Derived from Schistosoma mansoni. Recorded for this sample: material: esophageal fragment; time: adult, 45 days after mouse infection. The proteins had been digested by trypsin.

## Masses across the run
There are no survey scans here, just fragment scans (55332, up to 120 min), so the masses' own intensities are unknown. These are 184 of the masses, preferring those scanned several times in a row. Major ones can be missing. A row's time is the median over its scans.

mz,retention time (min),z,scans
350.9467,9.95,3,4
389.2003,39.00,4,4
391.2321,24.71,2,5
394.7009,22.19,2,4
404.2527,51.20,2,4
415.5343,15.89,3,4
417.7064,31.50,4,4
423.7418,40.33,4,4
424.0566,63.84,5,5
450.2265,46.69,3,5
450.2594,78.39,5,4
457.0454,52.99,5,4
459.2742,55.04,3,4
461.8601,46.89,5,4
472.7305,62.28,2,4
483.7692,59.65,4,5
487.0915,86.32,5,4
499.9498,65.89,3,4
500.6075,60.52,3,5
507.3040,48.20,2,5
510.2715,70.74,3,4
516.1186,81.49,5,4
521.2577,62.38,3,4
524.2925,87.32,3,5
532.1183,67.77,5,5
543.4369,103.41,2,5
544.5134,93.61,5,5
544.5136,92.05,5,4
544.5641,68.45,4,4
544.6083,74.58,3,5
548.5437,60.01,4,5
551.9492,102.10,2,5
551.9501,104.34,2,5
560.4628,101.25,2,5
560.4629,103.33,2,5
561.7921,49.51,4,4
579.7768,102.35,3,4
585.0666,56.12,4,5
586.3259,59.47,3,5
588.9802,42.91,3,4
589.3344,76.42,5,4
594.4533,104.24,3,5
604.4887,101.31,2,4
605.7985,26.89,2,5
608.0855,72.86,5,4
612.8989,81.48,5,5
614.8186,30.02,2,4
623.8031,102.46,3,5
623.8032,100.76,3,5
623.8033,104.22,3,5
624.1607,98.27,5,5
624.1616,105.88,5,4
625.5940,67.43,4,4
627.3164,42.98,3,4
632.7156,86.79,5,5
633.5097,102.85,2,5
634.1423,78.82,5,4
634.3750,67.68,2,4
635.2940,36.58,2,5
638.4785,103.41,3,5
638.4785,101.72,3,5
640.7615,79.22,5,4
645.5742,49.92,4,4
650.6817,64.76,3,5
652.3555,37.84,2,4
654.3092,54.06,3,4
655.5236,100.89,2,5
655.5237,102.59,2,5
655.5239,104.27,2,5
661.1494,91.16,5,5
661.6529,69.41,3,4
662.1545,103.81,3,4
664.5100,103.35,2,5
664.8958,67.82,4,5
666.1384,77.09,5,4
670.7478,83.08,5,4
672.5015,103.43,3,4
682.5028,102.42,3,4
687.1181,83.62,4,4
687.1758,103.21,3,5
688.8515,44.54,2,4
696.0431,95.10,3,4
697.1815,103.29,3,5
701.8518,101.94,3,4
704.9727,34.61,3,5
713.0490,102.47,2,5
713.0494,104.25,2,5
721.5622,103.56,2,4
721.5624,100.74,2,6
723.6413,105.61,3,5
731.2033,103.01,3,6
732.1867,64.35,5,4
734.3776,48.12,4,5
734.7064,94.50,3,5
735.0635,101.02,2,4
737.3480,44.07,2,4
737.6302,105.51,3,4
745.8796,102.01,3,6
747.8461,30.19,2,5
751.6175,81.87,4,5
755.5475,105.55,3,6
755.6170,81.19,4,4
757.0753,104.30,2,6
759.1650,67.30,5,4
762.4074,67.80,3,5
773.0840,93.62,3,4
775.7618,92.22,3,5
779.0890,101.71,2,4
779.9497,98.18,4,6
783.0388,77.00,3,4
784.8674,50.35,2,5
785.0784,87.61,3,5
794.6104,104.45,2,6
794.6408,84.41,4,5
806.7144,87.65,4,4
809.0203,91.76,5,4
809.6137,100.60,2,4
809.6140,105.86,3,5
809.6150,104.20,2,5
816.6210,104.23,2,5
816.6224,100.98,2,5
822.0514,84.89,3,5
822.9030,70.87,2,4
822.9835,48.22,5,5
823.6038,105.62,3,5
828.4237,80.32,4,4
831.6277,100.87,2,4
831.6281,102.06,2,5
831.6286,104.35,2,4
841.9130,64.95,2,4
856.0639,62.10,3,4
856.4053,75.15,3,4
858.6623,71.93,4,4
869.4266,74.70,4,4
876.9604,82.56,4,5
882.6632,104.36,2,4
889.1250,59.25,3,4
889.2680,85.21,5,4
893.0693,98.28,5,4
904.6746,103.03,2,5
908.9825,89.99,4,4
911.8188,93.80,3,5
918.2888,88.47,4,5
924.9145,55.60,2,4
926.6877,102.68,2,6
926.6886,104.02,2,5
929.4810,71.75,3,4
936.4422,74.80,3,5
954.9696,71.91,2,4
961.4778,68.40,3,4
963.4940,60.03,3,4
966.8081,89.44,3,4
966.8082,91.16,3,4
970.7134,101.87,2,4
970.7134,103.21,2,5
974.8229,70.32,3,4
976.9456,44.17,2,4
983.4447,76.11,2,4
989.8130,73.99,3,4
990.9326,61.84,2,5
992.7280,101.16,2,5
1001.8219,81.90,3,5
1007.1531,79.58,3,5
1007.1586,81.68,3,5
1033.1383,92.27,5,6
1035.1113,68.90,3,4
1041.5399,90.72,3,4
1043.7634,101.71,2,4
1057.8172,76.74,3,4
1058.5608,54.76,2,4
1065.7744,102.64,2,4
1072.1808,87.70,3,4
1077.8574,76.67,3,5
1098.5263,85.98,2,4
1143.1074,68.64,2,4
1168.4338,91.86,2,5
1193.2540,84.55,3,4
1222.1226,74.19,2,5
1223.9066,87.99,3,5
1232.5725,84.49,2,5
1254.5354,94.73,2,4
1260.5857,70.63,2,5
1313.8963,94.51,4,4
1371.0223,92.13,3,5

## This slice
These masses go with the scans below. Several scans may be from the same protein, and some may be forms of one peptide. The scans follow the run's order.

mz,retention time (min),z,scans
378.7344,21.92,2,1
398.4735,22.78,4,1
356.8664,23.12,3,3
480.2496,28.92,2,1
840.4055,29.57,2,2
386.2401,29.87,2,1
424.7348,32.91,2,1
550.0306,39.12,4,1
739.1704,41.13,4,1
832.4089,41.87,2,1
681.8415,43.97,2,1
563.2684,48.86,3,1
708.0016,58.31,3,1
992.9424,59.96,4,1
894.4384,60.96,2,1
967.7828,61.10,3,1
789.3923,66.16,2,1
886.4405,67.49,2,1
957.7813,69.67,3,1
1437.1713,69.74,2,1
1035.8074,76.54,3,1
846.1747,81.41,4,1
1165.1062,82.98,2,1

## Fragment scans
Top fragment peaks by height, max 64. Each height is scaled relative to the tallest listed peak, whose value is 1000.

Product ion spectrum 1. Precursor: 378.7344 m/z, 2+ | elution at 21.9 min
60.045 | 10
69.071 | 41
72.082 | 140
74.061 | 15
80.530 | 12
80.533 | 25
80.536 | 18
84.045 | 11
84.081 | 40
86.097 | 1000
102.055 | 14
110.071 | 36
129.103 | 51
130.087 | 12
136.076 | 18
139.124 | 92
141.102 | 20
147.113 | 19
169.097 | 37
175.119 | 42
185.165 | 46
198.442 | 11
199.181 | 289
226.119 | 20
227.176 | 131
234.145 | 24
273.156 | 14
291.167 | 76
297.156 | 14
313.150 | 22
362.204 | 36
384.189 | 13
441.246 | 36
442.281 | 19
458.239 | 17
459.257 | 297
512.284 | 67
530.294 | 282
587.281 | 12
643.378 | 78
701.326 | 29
Sequences that fit:
  ILAPAGSK, confident, 99%
Assignments:
* 147.113 = y1
* 234.145 = y2
* 291.167 = y3
* 362.204 = y4
* 459.257 = y5
* 530.294 = y6
* 643.378 = y7
* 227.176 = b2
* 129.103 = y1-H2O
* 130.087 = y1-NH3
* 273.156 = y3-H2O
* 441.246 = y5-H2O
* 512.284 = y6-H2O
* 199.181 = a2
* 141.102 = internal AP-CO
* 169.097 = internal AP
* 226.119 = internal PAG
* 297.156 = internal APAG
* 313.150 = internal PAGS
* 60.045 = imm(S)
* 84.081 = imm(K-NH3)
* 86.097 = imm(L/I)

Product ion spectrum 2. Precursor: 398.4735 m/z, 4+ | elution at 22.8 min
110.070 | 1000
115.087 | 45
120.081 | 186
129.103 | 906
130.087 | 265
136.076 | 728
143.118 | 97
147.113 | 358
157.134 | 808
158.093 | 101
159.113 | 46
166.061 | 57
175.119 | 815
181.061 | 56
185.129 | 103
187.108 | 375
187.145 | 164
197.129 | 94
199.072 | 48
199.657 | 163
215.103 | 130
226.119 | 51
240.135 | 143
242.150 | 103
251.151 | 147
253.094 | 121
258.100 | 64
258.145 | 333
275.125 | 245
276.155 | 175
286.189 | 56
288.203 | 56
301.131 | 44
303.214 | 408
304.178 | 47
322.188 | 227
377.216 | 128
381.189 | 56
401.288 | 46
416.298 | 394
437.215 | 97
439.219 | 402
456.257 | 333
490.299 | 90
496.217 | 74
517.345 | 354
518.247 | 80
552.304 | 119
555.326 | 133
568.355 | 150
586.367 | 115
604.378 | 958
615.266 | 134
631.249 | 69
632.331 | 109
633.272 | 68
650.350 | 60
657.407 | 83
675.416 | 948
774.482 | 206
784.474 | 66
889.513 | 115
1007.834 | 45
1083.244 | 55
Sequences that fit:
  ALHHDKDVASTLKR, confident, 99%
Assignments:
* 175.119 = y1
* 303.214 = y2
* 416.298 = y3
* 517.345 = y4
* 604.378 = y5
* 675.416 = y6
* 774.482 = y7
* 889.513 = y8
* 185.129 = b2
* 322.188 = b3
* 158.093 = y1-NH3
* 286.189 = y2-NH3
* 586.367 = y5-H2O
* 657.407 = y6-H2O
* 304.178 = b3-H2O
* 157.134 = a2
* 187.108 = internal DV-CO
* 215.103 = internal DV
* 240.135 = internal VAS-H2O
* 251.151 = internal LH
* 253.094 = internal HD
* 258.145 = internal VAS
* 275.125 = internal HH
* 381.189 = internal HDK
* 496.217 = internal HDKD
* 518.247 = internal HHDK
* 110.070 = imm(H)

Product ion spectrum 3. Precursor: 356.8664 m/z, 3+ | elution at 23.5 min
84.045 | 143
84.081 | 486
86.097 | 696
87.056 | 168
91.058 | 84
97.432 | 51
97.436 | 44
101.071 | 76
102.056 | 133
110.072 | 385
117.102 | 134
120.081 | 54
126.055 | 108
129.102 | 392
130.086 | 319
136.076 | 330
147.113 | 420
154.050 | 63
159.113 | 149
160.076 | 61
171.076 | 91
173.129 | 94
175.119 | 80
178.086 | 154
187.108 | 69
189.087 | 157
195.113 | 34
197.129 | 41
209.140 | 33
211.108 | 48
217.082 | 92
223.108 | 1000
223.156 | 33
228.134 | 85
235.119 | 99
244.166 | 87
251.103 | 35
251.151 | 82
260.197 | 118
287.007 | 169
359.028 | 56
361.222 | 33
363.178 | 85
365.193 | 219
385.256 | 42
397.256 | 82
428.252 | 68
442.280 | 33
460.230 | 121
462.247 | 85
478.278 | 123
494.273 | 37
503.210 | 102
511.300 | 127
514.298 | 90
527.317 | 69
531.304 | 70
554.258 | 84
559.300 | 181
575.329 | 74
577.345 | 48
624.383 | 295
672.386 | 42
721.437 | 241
Sequences that fit:
  SYPPHQVIK, confident, 99%
Assignments:
* 147.113 = y1
* 260.197 = y2
* 244.166 = y4^2
* 624.383 = y5
* 721.437 = y6
* 361.222 = y6^2
* 251.103 = b2
* 129.102 = y1-H2O
* 130.086 = y1-NH3
* 223.108 = a2
* 195.113 = internal PP
* 228.134 = internal QV
* 235.119 = internal PH
* 363.178 = internal PHQ
* 365.193 = internal HQV
* 460.230 = internal PPHQ
* 462.247 = internal PHQV
* 478.278 = internal HQVI
* 559.300 = internal PPHQV
* 575.329 = internal PHQVI
* 672.386 = internal PPHQVI
* 84.045 = imm(Q-NH3)
* 84.081 = imm(K-NH3)
* 86.097 = imm(L/I)
* 101.071 = imm(Q)
* 110.072 = imm(H)
* 136.076 = imm(Y)

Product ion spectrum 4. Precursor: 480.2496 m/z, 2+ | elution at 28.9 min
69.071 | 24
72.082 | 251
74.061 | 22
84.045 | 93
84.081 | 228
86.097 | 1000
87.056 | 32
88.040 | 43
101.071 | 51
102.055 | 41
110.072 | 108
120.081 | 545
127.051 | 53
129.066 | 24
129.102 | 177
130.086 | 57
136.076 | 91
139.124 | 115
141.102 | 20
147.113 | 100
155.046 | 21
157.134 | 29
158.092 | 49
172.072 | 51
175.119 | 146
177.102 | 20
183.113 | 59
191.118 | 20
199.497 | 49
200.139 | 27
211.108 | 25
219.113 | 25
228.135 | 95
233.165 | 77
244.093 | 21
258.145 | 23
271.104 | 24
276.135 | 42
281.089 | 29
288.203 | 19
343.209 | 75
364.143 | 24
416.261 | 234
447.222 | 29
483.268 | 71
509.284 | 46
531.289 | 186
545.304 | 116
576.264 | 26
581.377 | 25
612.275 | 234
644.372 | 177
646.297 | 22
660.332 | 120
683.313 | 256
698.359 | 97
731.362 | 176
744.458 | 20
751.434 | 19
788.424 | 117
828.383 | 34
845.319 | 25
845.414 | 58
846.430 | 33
Sequences that fit:
  GNGSLDQLR, confident, 99%
Assignments:
* 175.119 = y1
* 288.203 = y2
* 416.261 = y3
* 531.289 = y4
* 644.372 = y5
* 788.424 = y7
* 172.072 = b2
* 158.092 = y1-NH3
* 155.046 = b2-NH3
* 258.145 = internal GSL
* 84.045 = imm(Q-NH3)
* 86.097 = imm(L/I)
* 87.056 = imm(N)
* 88.040 = imm(D)
* 101.071 = imm(Q)

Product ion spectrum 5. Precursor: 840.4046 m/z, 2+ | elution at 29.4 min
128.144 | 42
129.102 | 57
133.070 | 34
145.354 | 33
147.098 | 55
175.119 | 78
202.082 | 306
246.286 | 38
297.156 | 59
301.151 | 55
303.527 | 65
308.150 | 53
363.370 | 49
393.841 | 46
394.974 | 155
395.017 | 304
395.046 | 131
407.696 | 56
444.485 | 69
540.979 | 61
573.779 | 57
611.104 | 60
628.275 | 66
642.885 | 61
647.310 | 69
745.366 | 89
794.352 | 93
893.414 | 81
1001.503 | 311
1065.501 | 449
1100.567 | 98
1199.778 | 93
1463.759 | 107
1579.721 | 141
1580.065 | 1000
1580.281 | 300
Sequences that fit:
  SNVNTVTAVM[Oxidation]QENTR, confident, 99%
Assignments:
* 175.119 = y1
* 647.310 = y5
* 794.352 = y6
* 893.414 = y7
* 1065.501 = y9
* 202.082 = b2
* 301.151 = b3
* 1001.503 = y9-CH4SO
* 1100.567 = y10-CH4SO
* 573.779 = y10-H2O^2

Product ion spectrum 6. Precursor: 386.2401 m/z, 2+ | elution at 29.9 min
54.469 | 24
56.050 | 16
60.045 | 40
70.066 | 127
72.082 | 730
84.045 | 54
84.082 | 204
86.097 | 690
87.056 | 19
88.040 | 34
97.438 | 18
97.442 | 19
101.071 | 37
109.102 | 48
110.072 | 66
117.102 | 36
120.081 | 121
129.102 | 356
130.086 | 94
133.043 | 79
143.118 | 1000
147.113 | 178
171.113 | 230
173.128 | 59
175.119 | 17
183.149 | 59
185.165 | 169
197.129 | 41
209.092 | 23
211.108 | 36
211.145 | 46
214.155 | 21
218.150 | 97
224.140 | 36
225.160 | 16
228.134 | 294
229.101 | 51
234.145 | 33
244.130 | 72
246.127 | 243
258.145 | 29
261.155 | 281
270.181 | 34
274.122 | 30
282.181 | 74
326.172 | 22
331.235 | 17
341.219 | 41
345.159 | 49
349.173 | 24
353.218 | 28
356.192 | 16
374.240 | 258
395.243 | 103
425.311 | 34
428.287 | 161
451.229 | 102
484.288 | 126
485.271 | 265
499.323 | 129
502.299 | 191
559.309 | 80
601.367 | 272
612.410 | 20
Sequences that fit:
  GLVQINK, confident, 99%
Assignments:
* 147.113 = y1
* 261.155 = y2
* 374.240 = y3
* 502.299 = y4
* 601.367 = y5
* 171.113 = b2
* 270.181 = b3
* 129.102 = y1-H2O
* 130.086 = y1-NH3
* 244.130 = y2-NH3
* 484.288 = y4-H2O
* 485.271 = y4-NH3
* 143.118 = a2
* 228.134 = internal VQ
* 341.219 = internal LVQ
* 356.192 = internal QIN
* 72.082 = imm(V)
* 84.045 = imm(Q-NH3)
* 84.082 = imm(K-NH3)
* 86.097 = imm(L/I)
* 87.056 = imm(N)
* 101.071 = imm(Q)

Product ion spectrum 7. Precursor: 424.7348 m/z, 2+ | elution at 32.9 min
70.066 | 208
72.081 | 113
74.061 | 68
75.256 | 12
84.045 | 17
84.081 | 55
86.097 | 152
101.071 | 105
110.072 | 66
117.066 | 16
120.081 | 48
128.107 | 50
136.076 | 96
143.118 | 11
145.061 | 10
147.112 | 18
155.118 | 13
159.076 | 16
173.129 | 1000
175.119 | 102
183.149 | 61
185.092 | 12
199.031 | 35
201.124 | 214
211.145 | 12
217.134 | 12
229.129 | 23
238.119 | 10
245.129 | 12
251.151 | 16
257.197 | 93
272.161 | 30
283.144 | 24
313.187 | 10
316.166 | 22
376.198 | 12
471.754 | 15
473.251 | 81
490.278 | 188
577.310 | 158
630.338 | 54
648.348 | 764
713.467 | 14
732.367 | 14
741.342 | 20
Sequences that fit:
  TVASPFAR, confident, 99%
Assignments:
* 175.119 = y1
* 490.278 = y4
* 577.310 = y5
* 648.348 = y6
* 201.124 = b2
* 272.161 = b3
* 229.129 = y2-NH3
* 376.198 = y3-NH3
* 473.251 = y4-NH3
* 630.338 = y6-H2O
* 316.166 = y6-NH3^2
* 74.061 = a1
* 173.129 = a2
* 159.076 = internal AS
* 185.092 = internal SP
* 217.134 = internal PF-CO
* 245.129 = internal PF
* 70.066 = imm(P)
* 72.081 = imm(V)
* 120.081 = imm(F)

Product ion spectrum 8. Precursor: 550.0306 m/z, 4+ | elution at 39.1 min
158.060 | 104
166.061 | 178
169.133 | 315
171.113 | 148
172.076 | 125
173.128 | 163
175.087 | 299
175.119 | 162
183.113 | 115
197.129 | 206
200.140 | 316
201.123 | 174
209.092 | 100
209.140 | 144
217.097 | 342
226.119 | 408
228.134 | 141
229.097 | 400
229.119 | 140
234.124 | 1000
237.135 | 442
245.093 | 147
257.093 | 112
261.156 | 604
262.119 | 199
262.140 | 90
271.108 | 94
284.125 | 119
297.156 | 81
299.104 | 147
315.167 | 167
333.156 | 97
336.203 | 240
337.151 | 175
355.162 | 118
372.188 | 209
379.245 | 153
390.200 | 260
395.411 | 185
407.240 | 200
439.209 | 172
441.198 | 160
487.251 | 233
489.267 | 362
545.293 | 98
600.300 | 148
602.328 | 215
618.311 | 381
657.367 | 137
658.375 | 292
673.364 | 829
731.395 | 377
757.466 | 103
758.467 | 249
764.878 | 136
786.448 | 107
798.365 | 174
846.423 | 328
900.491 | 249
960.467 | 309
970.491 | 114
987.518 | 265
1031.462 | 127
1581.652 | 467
Sequences that fit: no peptide assigned

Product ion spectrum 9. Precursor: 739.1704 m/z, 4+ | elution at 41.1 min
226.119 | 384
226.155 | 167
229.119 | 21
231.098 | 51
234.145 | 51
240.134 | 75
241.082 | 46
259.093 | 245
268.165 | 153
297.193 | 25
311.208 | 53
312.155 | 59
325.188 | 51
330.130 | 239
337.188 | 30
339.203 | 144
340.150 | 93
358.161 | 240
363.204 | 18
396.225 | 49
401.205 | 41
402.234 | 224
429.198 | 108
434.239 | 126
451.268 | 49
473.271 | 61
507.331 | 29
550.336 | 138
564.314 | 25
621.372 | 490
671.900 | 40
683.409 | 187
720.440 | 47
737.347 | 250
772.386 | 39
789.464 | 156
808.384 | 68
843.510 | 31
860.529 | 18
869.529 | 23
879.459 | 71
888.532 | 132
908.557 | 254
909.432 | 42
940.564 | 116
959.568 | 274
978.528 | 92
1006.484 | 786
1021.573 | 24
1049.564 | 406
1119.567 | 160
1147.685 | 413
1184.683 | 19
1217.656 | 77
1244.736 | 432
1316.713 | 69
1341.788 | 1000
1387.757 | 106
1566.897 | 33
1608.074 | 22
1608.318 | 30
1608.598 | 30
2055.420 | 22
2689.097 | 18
Sequences that fit:
  AEEVPKPQVAPAVAPQPPPAAPKPIAPASK, confident, 99%
Assignments:
* 234.145 = y2
* 402.234 = y4
* 473.271 = y5
* 683.409 = y7
* 908.557 = y9
* 1147.685 = y12
* 1244.736 = y13
* 1341.788 = y14
* 1566.897 = y16
* 330.130 = b3
* 429.198 = b4
* 879.459 = b8
* 978.528 = b9
* 1049.564 = b10
* 1217.656 = b12
* 1316.713 = b13
* 1387.757 = b14
* 401.205 = a4
* 1021.573 = a10
* 226.119 = internal PQ
* 226.155 = internal PK
* 229.119 = internal EV
* 231.098 = internal EE-CO
* 240.134 = internal APA
* 241.082 = internal EE-H2O
* 259.093 = internal EE
* 268.165 = internal VAP
* 297.193 = internal APK
* 325.188 = internal PQV
* 337.188 = internal PPAA
* 339.203 = internal VAPA
* 340.150 = internal EEV-H2O
* 358.161 = internal EEV
* 363.204 = internal PPPA
* 396.225 = internal PQVA
* 434.239 = internal PPPAA
* 451.268 = internal PKPQ
* 507.331 = internal PKPIA
* 550.336 = internal PKPQV
* 564.314 = internal PQVAPA
* 621.372 = internal PKPQVA

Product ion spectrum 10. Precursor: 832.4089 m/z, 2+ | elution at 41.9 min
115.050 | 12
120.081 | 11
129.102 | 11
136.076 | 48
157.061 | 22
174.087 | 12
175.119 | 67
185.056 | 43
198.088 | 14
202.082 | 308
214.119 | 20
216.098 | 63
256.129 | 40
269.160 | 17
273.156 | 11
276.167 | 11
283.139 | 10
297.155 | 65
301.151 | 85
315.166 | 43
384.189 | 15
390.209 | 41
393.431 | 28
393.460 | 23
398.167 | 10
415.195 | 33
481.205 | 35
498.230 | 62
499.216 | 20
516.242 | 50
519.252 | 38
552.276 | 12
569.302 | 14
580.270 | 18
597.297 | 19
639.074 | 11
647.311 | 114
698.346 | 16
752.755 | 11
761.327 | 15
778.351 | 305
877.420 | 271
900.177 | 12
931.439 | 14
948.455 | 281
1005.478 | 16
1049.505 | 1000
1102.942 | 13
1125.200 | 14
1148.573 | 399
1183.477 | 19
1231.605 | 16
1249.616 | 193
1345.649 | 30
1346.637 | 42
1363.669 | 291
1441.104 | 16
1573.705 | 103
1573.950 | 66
Relative to scan 5, this peptide measures about 15.99 Da lighter. Recurring here: that scan's b2, b3, y1 and y5. Shifted by that mass: that scan's y6 to 778.351, y7 to 877.420, y9 to 1049.505.
Sequences that fit:
  SNVNTVTAVMQENTR, confident, 99%
Assignments:
* 175.119 = y1
* 276.167 = y2
* 390.209 = y3
* 519.252 = y4
* 647.311 = y5
* 778.351 = y6
* 877.420 = y7
* 948.455 = y8
* 1049.505 = y9
* 1148.573 = y10
* 1249.616 = y11
* 1363.669 = y12
* 202.082 = b2
* 301.151 = b3
* 415.195 = b4
* 516.242 = b5
* 761.327 = y6-NH3
* 931.439 = y8-NH3
* 1231.605 = y11-H2O
* 1345.649 = y12-H2O
* 1346.637 = y12-NH3
* 185.056 = b2-NH3
* 283.139 = b3-H2O
* 398.167 = b4-NH3
* 498.230 = b5-H2O
* 499.216 = b5-NH3
* 597.297 = b6-H2O
* 698.346 = b7-H2O
* 174.087 = a2
* 273.156 = a3
* 198.088 = internal NT-H2O
* 214.119 = internal NV
* 216.098 = internal NT
* 297.155 = internal VNT-H2O
* 315.166 = internal VNT

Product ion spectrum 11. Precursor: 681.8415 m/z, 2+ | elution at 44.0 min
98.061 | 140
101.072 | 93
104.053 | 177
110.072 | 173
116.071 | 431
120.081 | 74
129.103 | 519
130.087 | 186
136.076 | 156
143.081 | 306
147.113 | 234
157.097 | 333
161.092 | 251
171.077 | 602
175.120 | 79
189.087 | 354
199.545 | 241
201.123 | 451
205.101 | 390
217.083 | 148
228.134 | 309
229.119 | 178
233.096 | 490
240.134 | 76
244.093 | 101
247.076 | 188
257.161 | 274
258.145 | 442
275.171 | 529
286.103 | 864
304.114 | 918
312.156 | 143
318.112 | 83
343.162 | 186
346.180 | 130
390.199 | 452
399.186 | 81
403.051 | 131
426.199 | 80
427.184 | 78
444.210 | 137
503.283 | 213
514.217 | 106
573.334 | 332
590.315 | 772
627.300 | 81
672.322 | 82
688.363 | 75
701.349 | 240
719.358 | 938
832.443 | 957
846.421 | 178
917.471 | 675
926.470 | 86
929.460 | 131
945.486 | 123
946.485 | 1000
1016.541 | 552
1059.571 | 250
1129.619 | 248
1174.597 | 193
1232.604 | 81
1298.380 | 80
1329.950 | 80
Sequences that fit:
  STDLNLESIDQK, confident, 99%
Assignments:
* 147.113 = y1
* 275.171 = y2
* 390.199 = y3
* 503.283 = y4
* 590.315 = y5
* 719.358 = y6
* 832.443 = y7
* 946.485 = y8
* 1059.571 = y9
* 1174.597 = y10
* 189.087 = b2
* 304.114 = b3
* 129.103 = y1-H2O
* 130.087 = y1-NH3
* 257.161 = y2-H2O
* 258.145 = y2-NH3
* 701.349 = y6-H2O
* 929.460 = y8-NH3
* 171.077 = b2-H2O
* 286.103 = b3-H2O
* 399.186 = b4-H2O
* 514.217 = b5-NH3
* 627.300 = b6-NH3
* 161.092 = a2
* 201.123 = internal SI
* 217.083 = internal TD
* 228.134 = internal LN
* 229.119 = internal DL
* 244.093 = internal DQ
* 343.162 = internal DLN
* 444.210 = internal TDLN
* 101.072 = imm(Q)
Likely also present: MDATVNEVEDLK (2+, m/z 682.32): b2 247.076, b3 318.112, y7 846.421, y8 945.486, y11 1232.604

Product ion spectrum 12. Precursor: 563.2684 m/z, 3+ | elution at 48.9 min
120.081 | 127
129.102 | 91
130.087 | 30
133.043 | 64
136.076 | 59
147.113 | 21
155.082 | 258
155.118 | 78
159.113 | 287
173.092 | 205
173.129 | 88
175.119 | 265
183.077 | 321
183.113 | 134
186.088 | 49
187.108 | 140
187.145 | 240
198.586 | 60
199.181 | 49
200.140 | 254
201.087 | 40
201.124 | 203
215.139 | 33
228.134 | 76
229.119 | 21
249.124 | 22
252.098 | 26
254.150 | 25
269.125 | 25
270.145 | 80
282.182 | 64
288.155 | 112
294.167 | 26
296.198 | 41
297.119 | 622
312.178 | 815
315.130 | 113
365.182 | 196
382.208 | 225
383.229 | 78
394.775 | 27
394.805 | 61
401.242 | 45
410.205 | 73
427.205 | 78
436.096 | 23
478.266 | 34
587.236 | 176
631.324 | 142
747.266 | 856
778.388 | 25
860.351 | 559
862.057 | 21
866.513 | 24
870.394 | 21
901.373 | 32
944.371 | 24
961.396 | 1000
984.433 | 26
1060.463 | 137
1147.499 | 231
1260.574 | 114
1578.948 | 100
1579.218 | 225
Sequences that fit:
  EANILSVTLC[Carbamidomethyl]C[Carbamidomethyl]DHR, confident, 99%
Assignments:
* 175.119 = y1
* 312.178 = y2
* 427.205 = y3
* 587.236 = y4
* 747.266 = y5
* 860.351 = y6
* 961.396 = y7
* 1060.463 = y8
* 1147.499 = y9
* 1260.574 = y10
* 201.087 = b2
* 315.130 = b3
* 294.167 = y2-H2O
* 944.371 = y7-NH3
* 183.077 = b2-H2O
* 297.119 = b3-H2O
* 410.205 = b4-H2O
* 173.092 = a2
* 159.113 = internal SV-CO
* 173.129 = internal LS-CO
* 183.113 = internal LS-H2O
* 186.088 = internal AN
* 187.108 = internal SV
* 187.145 = internal TL-CO
* 200.140 = internal NI-CO
* 201.124 = internal LS
* 215.139 = internal TL
* 228.134 = internal NI
* 270.145 = internal SVT-H2O
* 288.155 = internal SVT
* 401.242 = internal LSVT
* 436.096 = internal C[Carbamidomethyl]C[Carbamidomethyl]D
* 133.043 = imm(C(cam))

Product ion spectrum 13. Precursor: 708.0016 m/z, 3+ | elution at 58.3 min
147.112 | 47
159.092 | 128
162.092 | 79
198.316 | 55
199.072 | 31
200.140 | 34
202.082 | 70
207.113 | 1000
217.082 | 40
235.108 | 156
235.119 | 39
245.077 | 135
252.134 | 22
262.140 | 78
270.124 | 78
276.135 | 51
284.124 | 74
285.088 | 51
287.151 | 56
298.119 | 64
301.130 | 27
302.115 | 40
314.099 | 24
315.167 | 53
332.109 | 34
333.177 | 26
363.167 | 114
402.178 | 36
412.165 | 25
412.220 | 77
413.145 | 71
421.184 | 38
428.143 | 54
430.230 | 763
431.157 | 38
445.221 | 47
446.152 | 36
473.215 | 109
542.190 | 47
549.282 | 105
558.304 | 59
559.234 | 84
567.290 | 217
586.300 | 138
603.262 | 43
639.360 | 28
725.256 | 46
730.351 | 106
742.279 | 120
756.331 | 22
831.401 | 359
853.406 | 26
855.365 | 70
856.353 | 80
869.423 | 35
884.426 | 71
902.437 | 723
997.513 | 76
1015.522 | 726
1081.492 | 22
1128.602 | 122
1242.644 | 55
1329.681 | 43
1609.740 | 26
Sequences that fit:
  SFQWDESNILATYHPADK, confident, 99%
Assignments:
* 147.112 = y1
* 262.140 = y2
* 333.177 = y3
* 430.230 = y4
* 567.290 = y5
* 730.351 = y6
* 831.401 = y7
* 902.437 = y8
* 1015.522 = y9
* 1128.602 = y10
* 1242.644 = y11
* 1329.681 = y12
* 235.108 = b2
* 363.167 = b3
* 315.167 = y3-H2O
* 412.220 = y4-H2O
* 549.282 = y5-H2O
* 884.426 = y8-H2O
* 997.513 = y9-H2O
* 207.113 = a2
* 199.072 = internal ES-H2O
* 202.082 = internal SN
* 217.082 = internal ES
* 235.119 = internal HP
* 245.077 = internal DE
* 276.135 = internal FQ
* 284.124 = internal PAD
* 301.130 = internal YH
* 302.115 = internal WD
* 314.099 = internal DES-H2O
* 332.109 = internal DES
* 402.178 = internal TYH
* 413.145 = internal WDE-H2O
* 421.184 = internal HPAD
* 431.157 = internal WDE
* 446.152 = internal DESN
* 473.215 = internal ATYH
* 159.092 = imm(W)

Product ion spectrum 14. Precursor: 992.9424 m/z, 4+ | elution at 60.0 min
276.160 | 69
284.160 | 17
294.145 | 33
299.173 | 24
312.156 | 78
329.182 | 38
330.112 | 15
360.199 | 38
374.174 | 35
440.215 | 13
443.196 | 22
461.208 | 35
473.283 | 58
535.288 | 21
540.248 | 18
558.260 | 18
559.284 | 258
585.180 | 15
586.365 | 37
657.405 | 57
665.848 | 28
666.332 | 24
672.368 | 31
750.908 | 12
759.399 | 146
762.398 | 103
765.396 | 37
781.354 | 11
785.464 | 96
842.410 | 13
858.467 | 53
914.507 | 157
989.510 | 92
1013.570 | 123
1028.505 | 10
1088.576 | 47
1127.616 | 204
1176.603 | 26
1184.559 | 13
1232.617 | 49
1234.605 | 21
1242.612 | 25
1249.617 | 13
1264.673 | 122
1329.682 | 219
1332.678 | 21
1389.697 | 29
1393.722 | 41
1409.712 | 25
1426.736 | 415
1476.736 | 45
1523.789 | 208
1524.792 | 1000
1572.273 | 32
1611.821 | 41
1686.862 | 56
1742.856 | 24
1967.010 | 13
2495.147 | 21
Sequences that fit:
  ESLQNDDEEGENIEKEDEDEEVEHNVEQAIINAR, fairly confident, 90%
Assignments:
* 360.199 = y3
* 473.283 = y4
* 586.365 = y5
* 657.405 = y6
* 785.464 = y7
* 914.507 = y8
* 1013.570 = y9
* 1127.616 = y10
* 1264.673 = y11
* 1393.722 = y12
* 312.156 = b3-H2O
* 440.215 = b4-H2O
* 299.173 = internal INA
* 329.182 = internal SLQ
Likely also present: IEMSPPPGSVMVSLPGETR (2+, m/z 992.50): b3 374.174, b4 461.208, b5 558.260, y5 559.284, y6 672.368, y7 759.399, y8 858.467, y9 989.510, y10 1088.576, y13 1329.682, y14 1426.736, y15 1523.789

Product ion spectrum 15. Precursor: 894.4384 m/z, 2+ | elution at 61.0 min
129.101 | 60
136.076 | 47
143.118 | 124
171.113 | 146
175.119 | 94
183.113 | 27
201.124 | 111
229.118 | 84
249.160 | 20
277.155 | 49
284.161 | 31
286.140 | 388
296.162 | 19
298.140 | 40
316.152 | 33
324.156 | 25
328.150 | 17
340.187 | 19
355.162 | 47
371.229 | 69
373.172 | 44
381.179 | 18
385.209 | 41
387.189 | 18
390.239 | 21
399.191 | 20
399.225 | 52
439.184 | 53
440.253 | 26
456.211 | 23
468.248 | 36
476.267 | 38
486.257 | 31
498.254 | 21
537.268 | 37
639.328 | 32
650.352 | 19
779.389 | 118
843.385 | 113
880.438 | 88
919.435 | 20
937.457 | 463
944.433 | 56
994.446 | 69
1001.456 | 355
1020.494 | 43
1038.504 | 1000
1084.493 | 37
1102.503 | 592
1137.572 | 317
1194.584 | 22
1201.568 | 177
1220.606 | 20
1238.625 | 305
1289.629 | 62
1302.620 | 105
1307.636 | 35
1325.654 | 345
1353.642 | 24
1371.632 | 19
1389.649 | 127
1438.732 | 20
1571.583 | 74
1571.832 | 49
Sequences that fit:
  GLDLSTVTGTGM[Oxidation]YGMIR, confident, 99%
Assignments:
* 175.119 = y1
* 476.267 = y4
* 639.328 = y5
* 843.385 = y7
* 944.433 = y8
* 1001.456 = y9
* 1102.503 = y10
* 1201.568 = y11
* 1302.620 = y12
* 1389.649 = y13
* 171.113 = b2
* 286.140 = b3
* 399.225 = b4
* 486.257 = b5
* 779.389 = y7-CH4SO
* 880.438 = y8-CH4SO
* 937.457 = y9-CH4SO
* 1038.504 = y10-CH4SO
* 1084.493 = y10-H2O
* 1137.572 = y11-CH4SO
* 1238.625 = y12-CH4SO
* 1325.654 = y13-CH4SO
* 1371.632 = y13-H2O
* 1438.732 = y14-CH4SO
* 468.248 = b5-H2O
* 143.118 = a2
* 371.229 = a4
* 298.140 = internal DLS-H2O
* 316.152 = internal DLS
* 136.076 = imm(Y)

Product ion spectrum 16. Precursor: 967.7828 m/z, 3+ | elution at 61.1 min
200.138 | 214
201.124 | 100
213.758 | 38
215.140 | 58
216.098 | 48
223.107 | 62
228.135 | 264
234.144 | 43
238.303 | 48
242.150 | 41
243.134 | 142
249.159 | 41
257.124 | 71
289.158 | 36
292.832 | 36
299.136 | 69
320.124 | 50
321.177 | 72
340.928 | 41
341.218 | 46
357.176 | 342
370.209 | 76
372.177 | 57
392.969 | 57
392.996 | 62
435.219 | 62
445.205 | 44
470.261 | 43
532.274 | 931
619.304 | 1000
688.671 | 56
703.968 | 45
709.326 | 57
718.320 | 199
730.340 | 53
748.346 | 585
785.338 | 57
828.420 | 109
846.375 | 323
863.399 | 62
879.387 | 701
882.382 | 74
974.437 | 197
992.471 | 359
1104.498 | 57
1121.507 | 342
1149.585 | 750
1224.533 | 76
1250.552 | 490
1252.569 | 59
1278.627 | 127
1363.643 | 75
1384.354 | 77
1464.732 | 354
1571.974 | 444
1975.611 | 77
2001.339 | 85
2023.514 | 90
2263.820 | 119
Sequences that fit:
  SGGKDC[Carbamidomethyl]LQQSYSLNLEELMESPNSSK, confident, 99%
Assignments:
* 234.144 = y2
* 321.177 = y3
* 435.219 = y4
* 532.274 = y5
* 619.304 = y6
* 748.346 = y7
* 879.387 = y8
* 992.471 = y9
* 1121.507 = y10
* 1250.552 = y11
* 1363.643 = y12
* 445.205 = b5
* 223.107 = b5^2
* 718.320 = b7
* 846.375 = b8
* 974.437 = b9
* 1224.533 = b11
* 730.340 = y7-H2O
* 1104.498 = y10-NH3
* 200.138 = internal LN-CO
* 201.124 = internal SL
* 215.140 = internal LE-CO
* 216.098 = internal QS
* 228.135 = internal LN
* 242.150 = internal LQ
* 243.134 = internal LE
* 257.124 = internal QQ
* 299.136 = internal SPN
* 341.218 = internal LNL
* 357.176 = internal NLE
* 370.209 = internal LQQ
* 372.177 = internal LEE
* 470.261 = internal LNLE

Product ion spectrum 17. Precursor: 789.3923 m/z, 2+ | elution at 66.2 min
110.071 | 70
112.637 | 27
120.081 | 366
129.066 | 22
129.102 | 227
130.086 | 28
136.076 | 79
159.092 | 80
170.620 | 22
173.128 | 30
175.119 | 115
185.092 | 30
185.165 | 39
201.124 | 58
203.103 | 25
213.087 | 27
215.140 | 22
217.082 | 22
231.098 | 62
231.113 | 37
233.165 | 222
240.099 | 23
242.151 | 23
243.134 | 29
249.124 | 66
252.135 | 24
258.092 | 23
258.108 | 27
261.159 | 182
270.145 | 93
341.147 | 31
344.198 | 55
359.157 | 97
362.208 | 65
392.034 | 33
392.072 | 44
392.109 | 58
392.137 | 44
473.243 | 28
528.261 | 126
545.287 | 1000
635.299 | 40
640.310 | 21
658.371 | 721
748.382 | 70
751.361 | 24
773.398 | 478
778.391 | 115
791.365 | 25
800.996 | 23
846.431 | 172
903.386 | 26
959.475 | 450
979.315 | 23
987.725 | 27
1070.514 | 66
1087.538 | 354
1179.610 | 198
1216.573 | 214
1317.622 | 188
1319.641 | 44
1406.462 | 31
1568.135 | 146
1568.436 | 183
Sequences that fit:
  IFTEQWDIPC[Carbamidomethyl]LR, confident, 99%
Assignments:
* 175.119 = y1
* 545.287 = y4
* 658.371 = y5
* 773.398 = y6
* 959.475 = y7
* 1087.538 = y8
* 1216.573 = y9
* 1317.622 = y10
* 261.159 = b2
* 362.208 = b3
* 528.261 = y4-NH3
* 1070.514 = y8-NH3
* 344.198 = b3-H2O
* 473.243 = b4-H2O
* 903.386 = b7-NH3
* 233.165 = a2
* 203.103 = internal TE-CO
* 213.087 = internal TE-H2O
* 231.098 = internal TE
* 231.113 = internal FT-H2O
* 240.099 = internal EQ-H2O
* 249.124 = internal FT
* 258.092 = internal PC[Carbamidomethyl]
* 258.108 = internal EQ
* 341.147 = internal TEQ-H2O
* 359.157 = internal TEQ
* 120.081 = imm(F)
* 159.092 = imm(W)

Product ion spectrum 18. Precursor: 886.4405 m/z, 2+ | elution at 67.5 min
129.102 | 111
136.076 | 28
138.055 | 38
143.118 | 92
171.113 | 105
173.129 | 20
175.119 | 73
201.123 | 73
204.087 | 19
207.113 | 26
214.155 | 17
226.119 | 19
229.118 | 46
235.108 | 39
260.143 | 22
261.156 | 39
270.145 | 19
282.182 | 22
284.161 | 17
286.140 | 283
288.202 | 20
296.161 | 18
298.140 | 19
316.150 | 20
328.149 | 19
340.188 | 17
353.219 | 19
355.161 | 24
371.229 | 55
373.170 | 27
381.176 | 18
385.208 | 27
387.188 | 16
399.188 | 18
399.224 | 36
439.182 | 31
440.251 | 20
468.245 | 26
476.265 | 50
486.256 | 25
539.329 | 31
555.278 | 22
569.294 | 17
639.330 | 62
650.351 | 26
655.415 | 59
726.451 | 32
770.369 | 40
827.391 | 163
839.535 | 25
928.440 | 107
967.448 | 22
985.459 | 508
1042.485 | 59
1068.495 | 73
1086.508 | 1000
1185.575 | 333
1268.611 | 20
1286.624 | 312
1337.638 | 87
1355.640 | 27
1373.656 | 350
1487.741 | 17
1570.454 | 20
Relative to scan 15, the neutral mass is about 16.00 Da lighter. Recurring here: that scan's b2, b3, b4, b5, y1, y4 and y5. Shifted by that mass: that scan's y7 to 827.391, y8 to 928.440, y9 to 985.459, y10 to 1086.508, y11 to 1185.575.
Sequences that fit:
  GLDLSTVTGTGMYGMIR, confident, 99%
Assignments:
* 175.119 = y1
* 288.202 = y2
* 476.265 = y4
* 639.330 = y5
* 770.369 = y6
* 827.391 = y7
* 928.440 = y8
* 985.459 = y9
* 1086.508 = y10
* 1185.575 = y11
* 1286.624 = y12
* 1373.656 = y13
* 171.113 = b2
* 286.140 = b3
* 399.224 = b4
* 486.256 = b5
* 967.448 = y9-H2O
* 1068.495 = y10-H2O
* 1268.611 = y12-H2O
* 1355.640 = y13-H2O
* 468.245 = b5-H2O
* 569.294 = b6-H2O
* 143.118 = a2
* 371.229 = a4
* 173.129 = internal LS-CO
* 201.123 = internal LS
* 229.118 = internal LD
* 298.140 = internal DLS-H2O
* 316.150 = internal DLS
* 136.076 = imm(Y)

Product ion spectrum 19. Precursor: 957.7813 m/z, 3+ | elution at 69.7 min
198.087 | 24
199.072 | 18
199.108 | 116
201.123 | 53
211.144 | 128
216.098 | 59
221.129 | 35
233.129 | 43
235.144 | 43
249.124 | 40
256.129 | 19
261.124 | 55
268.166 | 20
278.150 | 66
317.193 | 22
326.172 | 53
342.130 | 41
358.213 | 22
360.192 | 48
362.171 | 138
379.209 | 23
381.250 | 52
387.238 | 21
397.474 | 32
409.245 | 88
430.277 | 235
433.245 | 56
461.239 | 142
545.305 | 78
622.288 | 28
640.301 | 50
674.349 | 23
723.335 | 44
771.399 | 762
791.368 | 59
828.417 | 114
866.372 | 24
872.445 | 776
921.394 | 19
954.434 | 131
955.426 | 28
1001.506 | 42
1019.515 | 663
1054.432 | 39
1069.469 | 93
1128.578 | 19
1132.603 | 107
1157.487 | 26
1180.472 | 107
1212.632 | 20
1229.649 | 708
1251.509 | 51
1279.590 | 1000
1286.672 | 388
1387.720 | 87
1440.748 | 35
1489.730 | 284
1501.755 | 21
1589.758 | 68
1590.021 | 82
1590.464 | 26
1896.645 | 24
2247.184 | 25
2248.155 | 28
Sequences that fit:
  TPYVFDSEDGSATNTGPLFTPEDLAAR, confident, 99%
Assignments:
* 317.193 = y3
* 430.277 = y4
* 545.305 = y5
* 674.349 = y6
* 771.399 = y7
* 872.445 = y8
* 1019.515 = y9
* 1132.603 = y10
* 1229.649 = y11
* 1286.672 = y12
* 1387.720 = y13
* 1501.755 = y14
* 199.108 = b2
* 362.171 = b3
* 461.239 = b4
* 723.335 = b6
* 1054.432 = b9
* 1001.506 = y9-H2O
* 1212.632 = y11-NH3
* 828.417 = y16-H2O^2
* 921.394 = b8-H2O
* 1180.472 = b11-H2O
* 1251.509 = b12-H2O
* 433.245 = a4
* 198.087 = internal TN-H2O
* 211.144 = internal PL
* 216.098 = internal TN
* 221.129 = internal FT-CO
* 233.129 = internal PY-CO
* 249.124 = internal FT
* 256.129 = internal TGP
* 261.124 = internal PY
* 268.166 = internal GPL
* 342.130 = internal PED
* 358.213 = internal PLF
* 360.192 = internal PYV
* 622.288 = internal PYVFD
Likely also present: DIPTPIPIDYGPEEGFR (2+, m/z 958.48): b3 326.172, y3 379.209, y7 791.368, y8 954.434, y11 1279.590, y13 1489.730

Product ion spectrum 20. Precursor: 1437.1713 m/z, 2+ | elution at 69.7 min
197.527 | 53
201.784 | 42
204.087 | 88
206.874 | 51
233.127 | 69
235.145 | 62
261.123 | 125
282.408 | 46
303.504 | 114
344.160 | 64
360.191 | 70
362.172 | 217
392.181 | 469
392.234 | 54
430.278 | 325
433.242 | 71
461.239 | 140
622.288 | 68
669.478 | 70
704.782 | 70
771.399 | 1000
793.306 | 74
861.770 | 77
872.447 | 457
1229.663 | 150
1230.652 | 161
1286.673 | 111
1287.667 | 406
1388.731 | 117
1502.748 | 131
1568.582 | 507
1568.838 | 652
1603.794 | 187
Sequences that fit:
  TPYVFDSEDGSATN[Deamidated]TGPLFTPEDLAAR as its M+1 isotope, fairly confident, 90%
Assignments:
* 430.278 = y4
* 771.399 = y7
* 872.447 = y8
* 1229.663 = y11
* 1286.673 = y12
* 1502.748 = y14
* 1603.794 = y15
* 362.172 = b3
* 461.239 = b4
* 344.160 = b3-H2O
* 433.242 = a4
* 233.127 = internal PY-CO
* 261.123 = internal PY
* 360.191 = internal PYV
* 622.288 = internal PYVFD
* 1287.667 = y12 isotope

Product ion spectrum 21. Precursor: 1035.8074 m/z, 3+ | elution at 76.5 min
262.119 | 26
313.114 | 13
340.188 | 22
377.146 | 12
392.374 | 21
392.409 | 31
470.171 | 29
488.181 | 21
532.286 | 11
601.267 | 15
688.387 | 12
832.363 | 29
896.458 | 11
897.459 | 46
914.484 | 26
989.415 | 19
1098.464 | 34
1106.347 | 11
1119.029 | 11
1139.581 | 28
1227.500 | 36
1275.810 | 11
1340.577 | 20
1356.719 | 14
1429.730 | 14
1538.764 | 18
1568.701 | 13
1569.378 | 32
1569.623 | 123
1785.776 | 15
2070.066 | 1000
Sequences that fit:
  FNDTYVEPIELTDDLLEHEC[Carbamidomethyl]FGGTYK, fairly confident, 90%
Assignments:
* 832.363 = y7
* 1098.464 = y9
* 1227.500 = y10
* 1340.577 = y11
* 1568.701 = y13
* 1119.029 = y19^2
* 262.119 = b2
* 377.146 = b3

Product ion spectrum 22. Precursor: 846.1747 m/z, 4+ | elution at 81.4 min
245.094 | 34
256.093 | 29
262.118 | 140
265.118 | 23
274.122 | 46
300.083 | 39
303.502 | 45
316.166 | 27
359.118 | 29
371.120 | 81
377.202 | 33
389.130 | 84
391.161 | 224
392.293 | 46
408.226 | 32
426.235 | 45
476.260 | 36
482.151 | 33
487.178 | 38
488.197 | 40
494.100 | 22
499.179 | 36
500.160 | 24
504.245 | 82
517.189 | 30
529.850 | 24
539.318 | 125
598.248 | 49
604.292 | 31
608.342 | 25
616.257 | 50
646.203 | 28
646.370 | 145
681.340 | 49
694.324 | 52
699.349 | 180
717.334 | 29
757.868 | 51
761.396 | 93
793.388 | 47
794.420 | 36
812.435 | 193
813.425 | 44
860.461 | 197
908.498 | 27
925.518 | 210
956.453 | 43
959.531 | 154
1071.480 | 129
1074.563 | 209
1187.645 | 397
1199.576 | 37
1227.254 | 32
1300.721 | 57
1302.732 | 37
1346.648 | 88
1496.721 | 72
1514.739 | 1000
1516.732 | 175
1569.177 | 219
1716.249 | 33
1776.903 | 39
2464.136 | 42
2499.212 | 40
Sequences that fit:
  DIPVGTALC[Carbamidomethyl]IIVQDDSAVPAFKDYVTESTEK, fairly confident, 90%
Assignments:
* 377.202 = y3
* 694.324 = y6
* 793.388 = y7
* 956.453 = y8
* 1071.480 = y9
* 1199.576 = y10
* 1346.648 = y11
* 1514.739 = y13
* 757.868 = y13^2
* 1496.721 = y13-H2O
* 316.166 = internal PAF
* 359.118 = internal QDD
* 389.130 = internal DDSA
* 426.235 = internal PVGTA
* 539.318 = internal PVGTAL
Likely also present: FNEILDVVDGIMVAR (2+, m/z 845.95): b2 262.118, b3 391.161, y4 476.260, b4 504.245, y6 646.370, y7 761.396, y8 860.461, y9 959.531, y10 1074.563, y11 1187.645, y12 1300.721

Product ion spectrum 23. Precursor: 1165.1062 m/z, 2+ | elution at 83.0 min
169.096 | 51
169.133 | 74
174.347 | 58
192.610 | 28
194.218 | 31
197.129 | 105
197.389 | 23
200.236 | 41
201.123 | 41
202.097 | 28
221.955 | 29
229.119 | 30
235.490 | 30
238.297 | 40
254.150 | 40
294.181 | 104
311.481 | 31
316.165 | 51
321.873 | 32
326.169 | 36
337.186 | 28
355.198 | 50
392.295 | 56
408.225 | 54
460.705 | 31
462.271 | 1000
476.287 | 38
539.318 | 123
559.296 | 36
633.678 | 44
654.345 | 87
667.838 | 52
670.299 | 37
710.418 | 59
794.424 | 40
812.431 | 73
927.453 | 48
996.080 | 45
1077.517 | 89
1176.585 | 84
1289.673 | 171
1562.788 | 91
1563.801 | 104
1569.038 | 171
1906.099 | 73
Sequences that fit:
  DIPVGTALC[Carbamidomethyl]IIVQDDSAVPAFK, fairly confident, 90%
Assignments:
* 294.181 = y2
* 462.271 = y4
* 1077.517 = y10
* 1176.585 = y11
* 1289.673 = y12
* 1562.788 = y14
* 229.119 = b2
* 326.169 = b3
* 654.345 = b7
* 927.453 = b9
* 201.123 = a2
* 169.096 = internal PA
* 169.133 = internal PV-CO
* 197.129 = internal PV
* 254.150 = internal PVG
* 316.165 = internal PAF
* 355.198 = internal PVGT
* 539.318 = internal PVGTAL
* 1563.801 = y14 isotope

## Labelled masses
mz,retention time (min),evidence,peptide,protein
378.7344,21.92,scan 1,ILAPAGSK,Acetyltransferase component of pyruvate dehydrogenase complex (A0A5K4EZ50)
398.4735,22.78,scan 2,ALHHDKDVASTLKR,Dynein light chain (A0A146MGF5)
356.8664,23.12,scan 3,SYPPHQVIK,Acetyltransferase component of pyruvate dehydrogenase complex (A0A5K4EZ50)
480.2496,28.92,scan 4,GNGSLDQLR,IMP25
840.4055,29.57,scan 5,SNVNTVTAVM[Oxidation]QENTR,IMP25
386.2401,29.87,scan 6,GLVQINK,Acetyltransferase component of pyruvate dehydrogenase complex (A0A5K4EZ50)
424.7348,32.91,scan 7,TVASPFAR,Acetyltransferase component of pyruvate dehydrogenase complex (A0A5K4EZ50)
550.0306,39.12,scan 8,unlabelled,-
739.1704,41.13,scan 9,AEEVPKPQVAPAVAPQPPPAAPKPIAPASK,Acetyltransferase component of pyruvate dehydrogenase complex (A0A5K4EZ50)
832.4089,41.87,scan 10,SNVNTVTAVMQENTR,IMP25
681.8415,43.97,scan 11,STDLNLESIDQK,Acetyltransferase component of pyruvate dehydrogenase complex (A0A5K4EZ50)
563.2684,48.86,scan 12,EANILSVTLC[Carbamidomethyl]C[Carbamidomethyl]DHR,Acetyltransferase component of pyruvate dehydrogenase complex (A0A5K4EZ50)
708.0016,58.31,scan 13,SFQWDESNILATYHPADK,Protein phosphatase inhibitor 2 (G4VPT3)
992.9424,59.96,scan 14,ESLQNDDEEGENIEKEDEDEEVEHNVEQAIINAR,Protein phosphatase inhibitor 2 (G4VPT3)
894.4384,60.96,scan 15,GLDLSTVTGTGM[Oxidation]YGMIR,Acetyltransferase component of pyruvate dehydrogenase complex (A0A5K4EZ50)
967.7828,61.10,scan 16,SGGKDC[Carbamidomethyl]LQQSYSLNLEELMESPNSSK,IMP25
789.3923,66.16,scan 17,IFTEQWDIPC[Carbamidomethyl]LR,Ubiquitin-specific peptidase 9X (C19 family) (A0A3Q0KQ99)
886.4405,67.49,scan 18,GLDLSTVTGTGMYGMIR,Acetyltransferase component of pyruvate dehydrogenase complex (A0A5K4EZ50)
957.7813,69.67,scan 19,TPYVFDSEDGSATNTGPLFTPEDLAAR,Protein phosphatase inhibitor 2 (G4VPT3)
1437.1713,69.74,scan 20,TPYVFDSEDGSATN[Deamidated]TGPLFTPEDLAAR as its M+1 isotope,Protein phosphatase inhibitor 2 (G4VPT3)
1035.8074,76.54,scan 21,FNDTYVEPIELTDDLLEHEC[Carbamidomethyl]FGGTYK,Ubiquitin-specific peptidase 9X (C19 family) (A0A3Q0KQ99)
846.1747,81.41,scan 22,DIPVGTALC[Carbamidomethyl]IIVQDDSAVPAFKDYVTESTEK,Acetyltransferase component of pyruvate dehydrogenase complex (A0A5K4EZ50)
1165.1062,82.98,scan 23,DIPVGTALC[Carbamidomethyl]IIVQDDSAVPAFK,Acetyltransferase component of pyruvate dehydrogenase complex (A0A5K4EZ50)

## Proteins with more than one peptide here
- Scans 1, 3, 6, 7, 9, 11, 12, 15, 18, 22 and 23: 10 peptides of Acetyltransferase component of pyruvate dehydrogenase complex (A0A5K4EZ50). These scans cover residues 61-69, 122-160, 166-195, 203-210, 217-245, 382-388 and 458-471 of its 497 residues.
- Scans 4, 5, 10 and 16: 3 peptides of Vesicle-associated membrane protein 7 (IMP25, Q26586). These scans cover residues 97-146 of its 223 residues.
- Scans 13, 14, 19 and 20: 3 peptides of Protein phosphatase inhibitor 2 (G4VPT3). These scans cover residues 26-43, 55-81 and 129-162 of its 192 residues.
- Scans 17 and 21: 2 peptides of Ubiquitin-specific peptidase 9X (C19 family) (A0A3Q0KQ99). These scans cover residues 109-120 and 2980-3005 of its 3898 residues.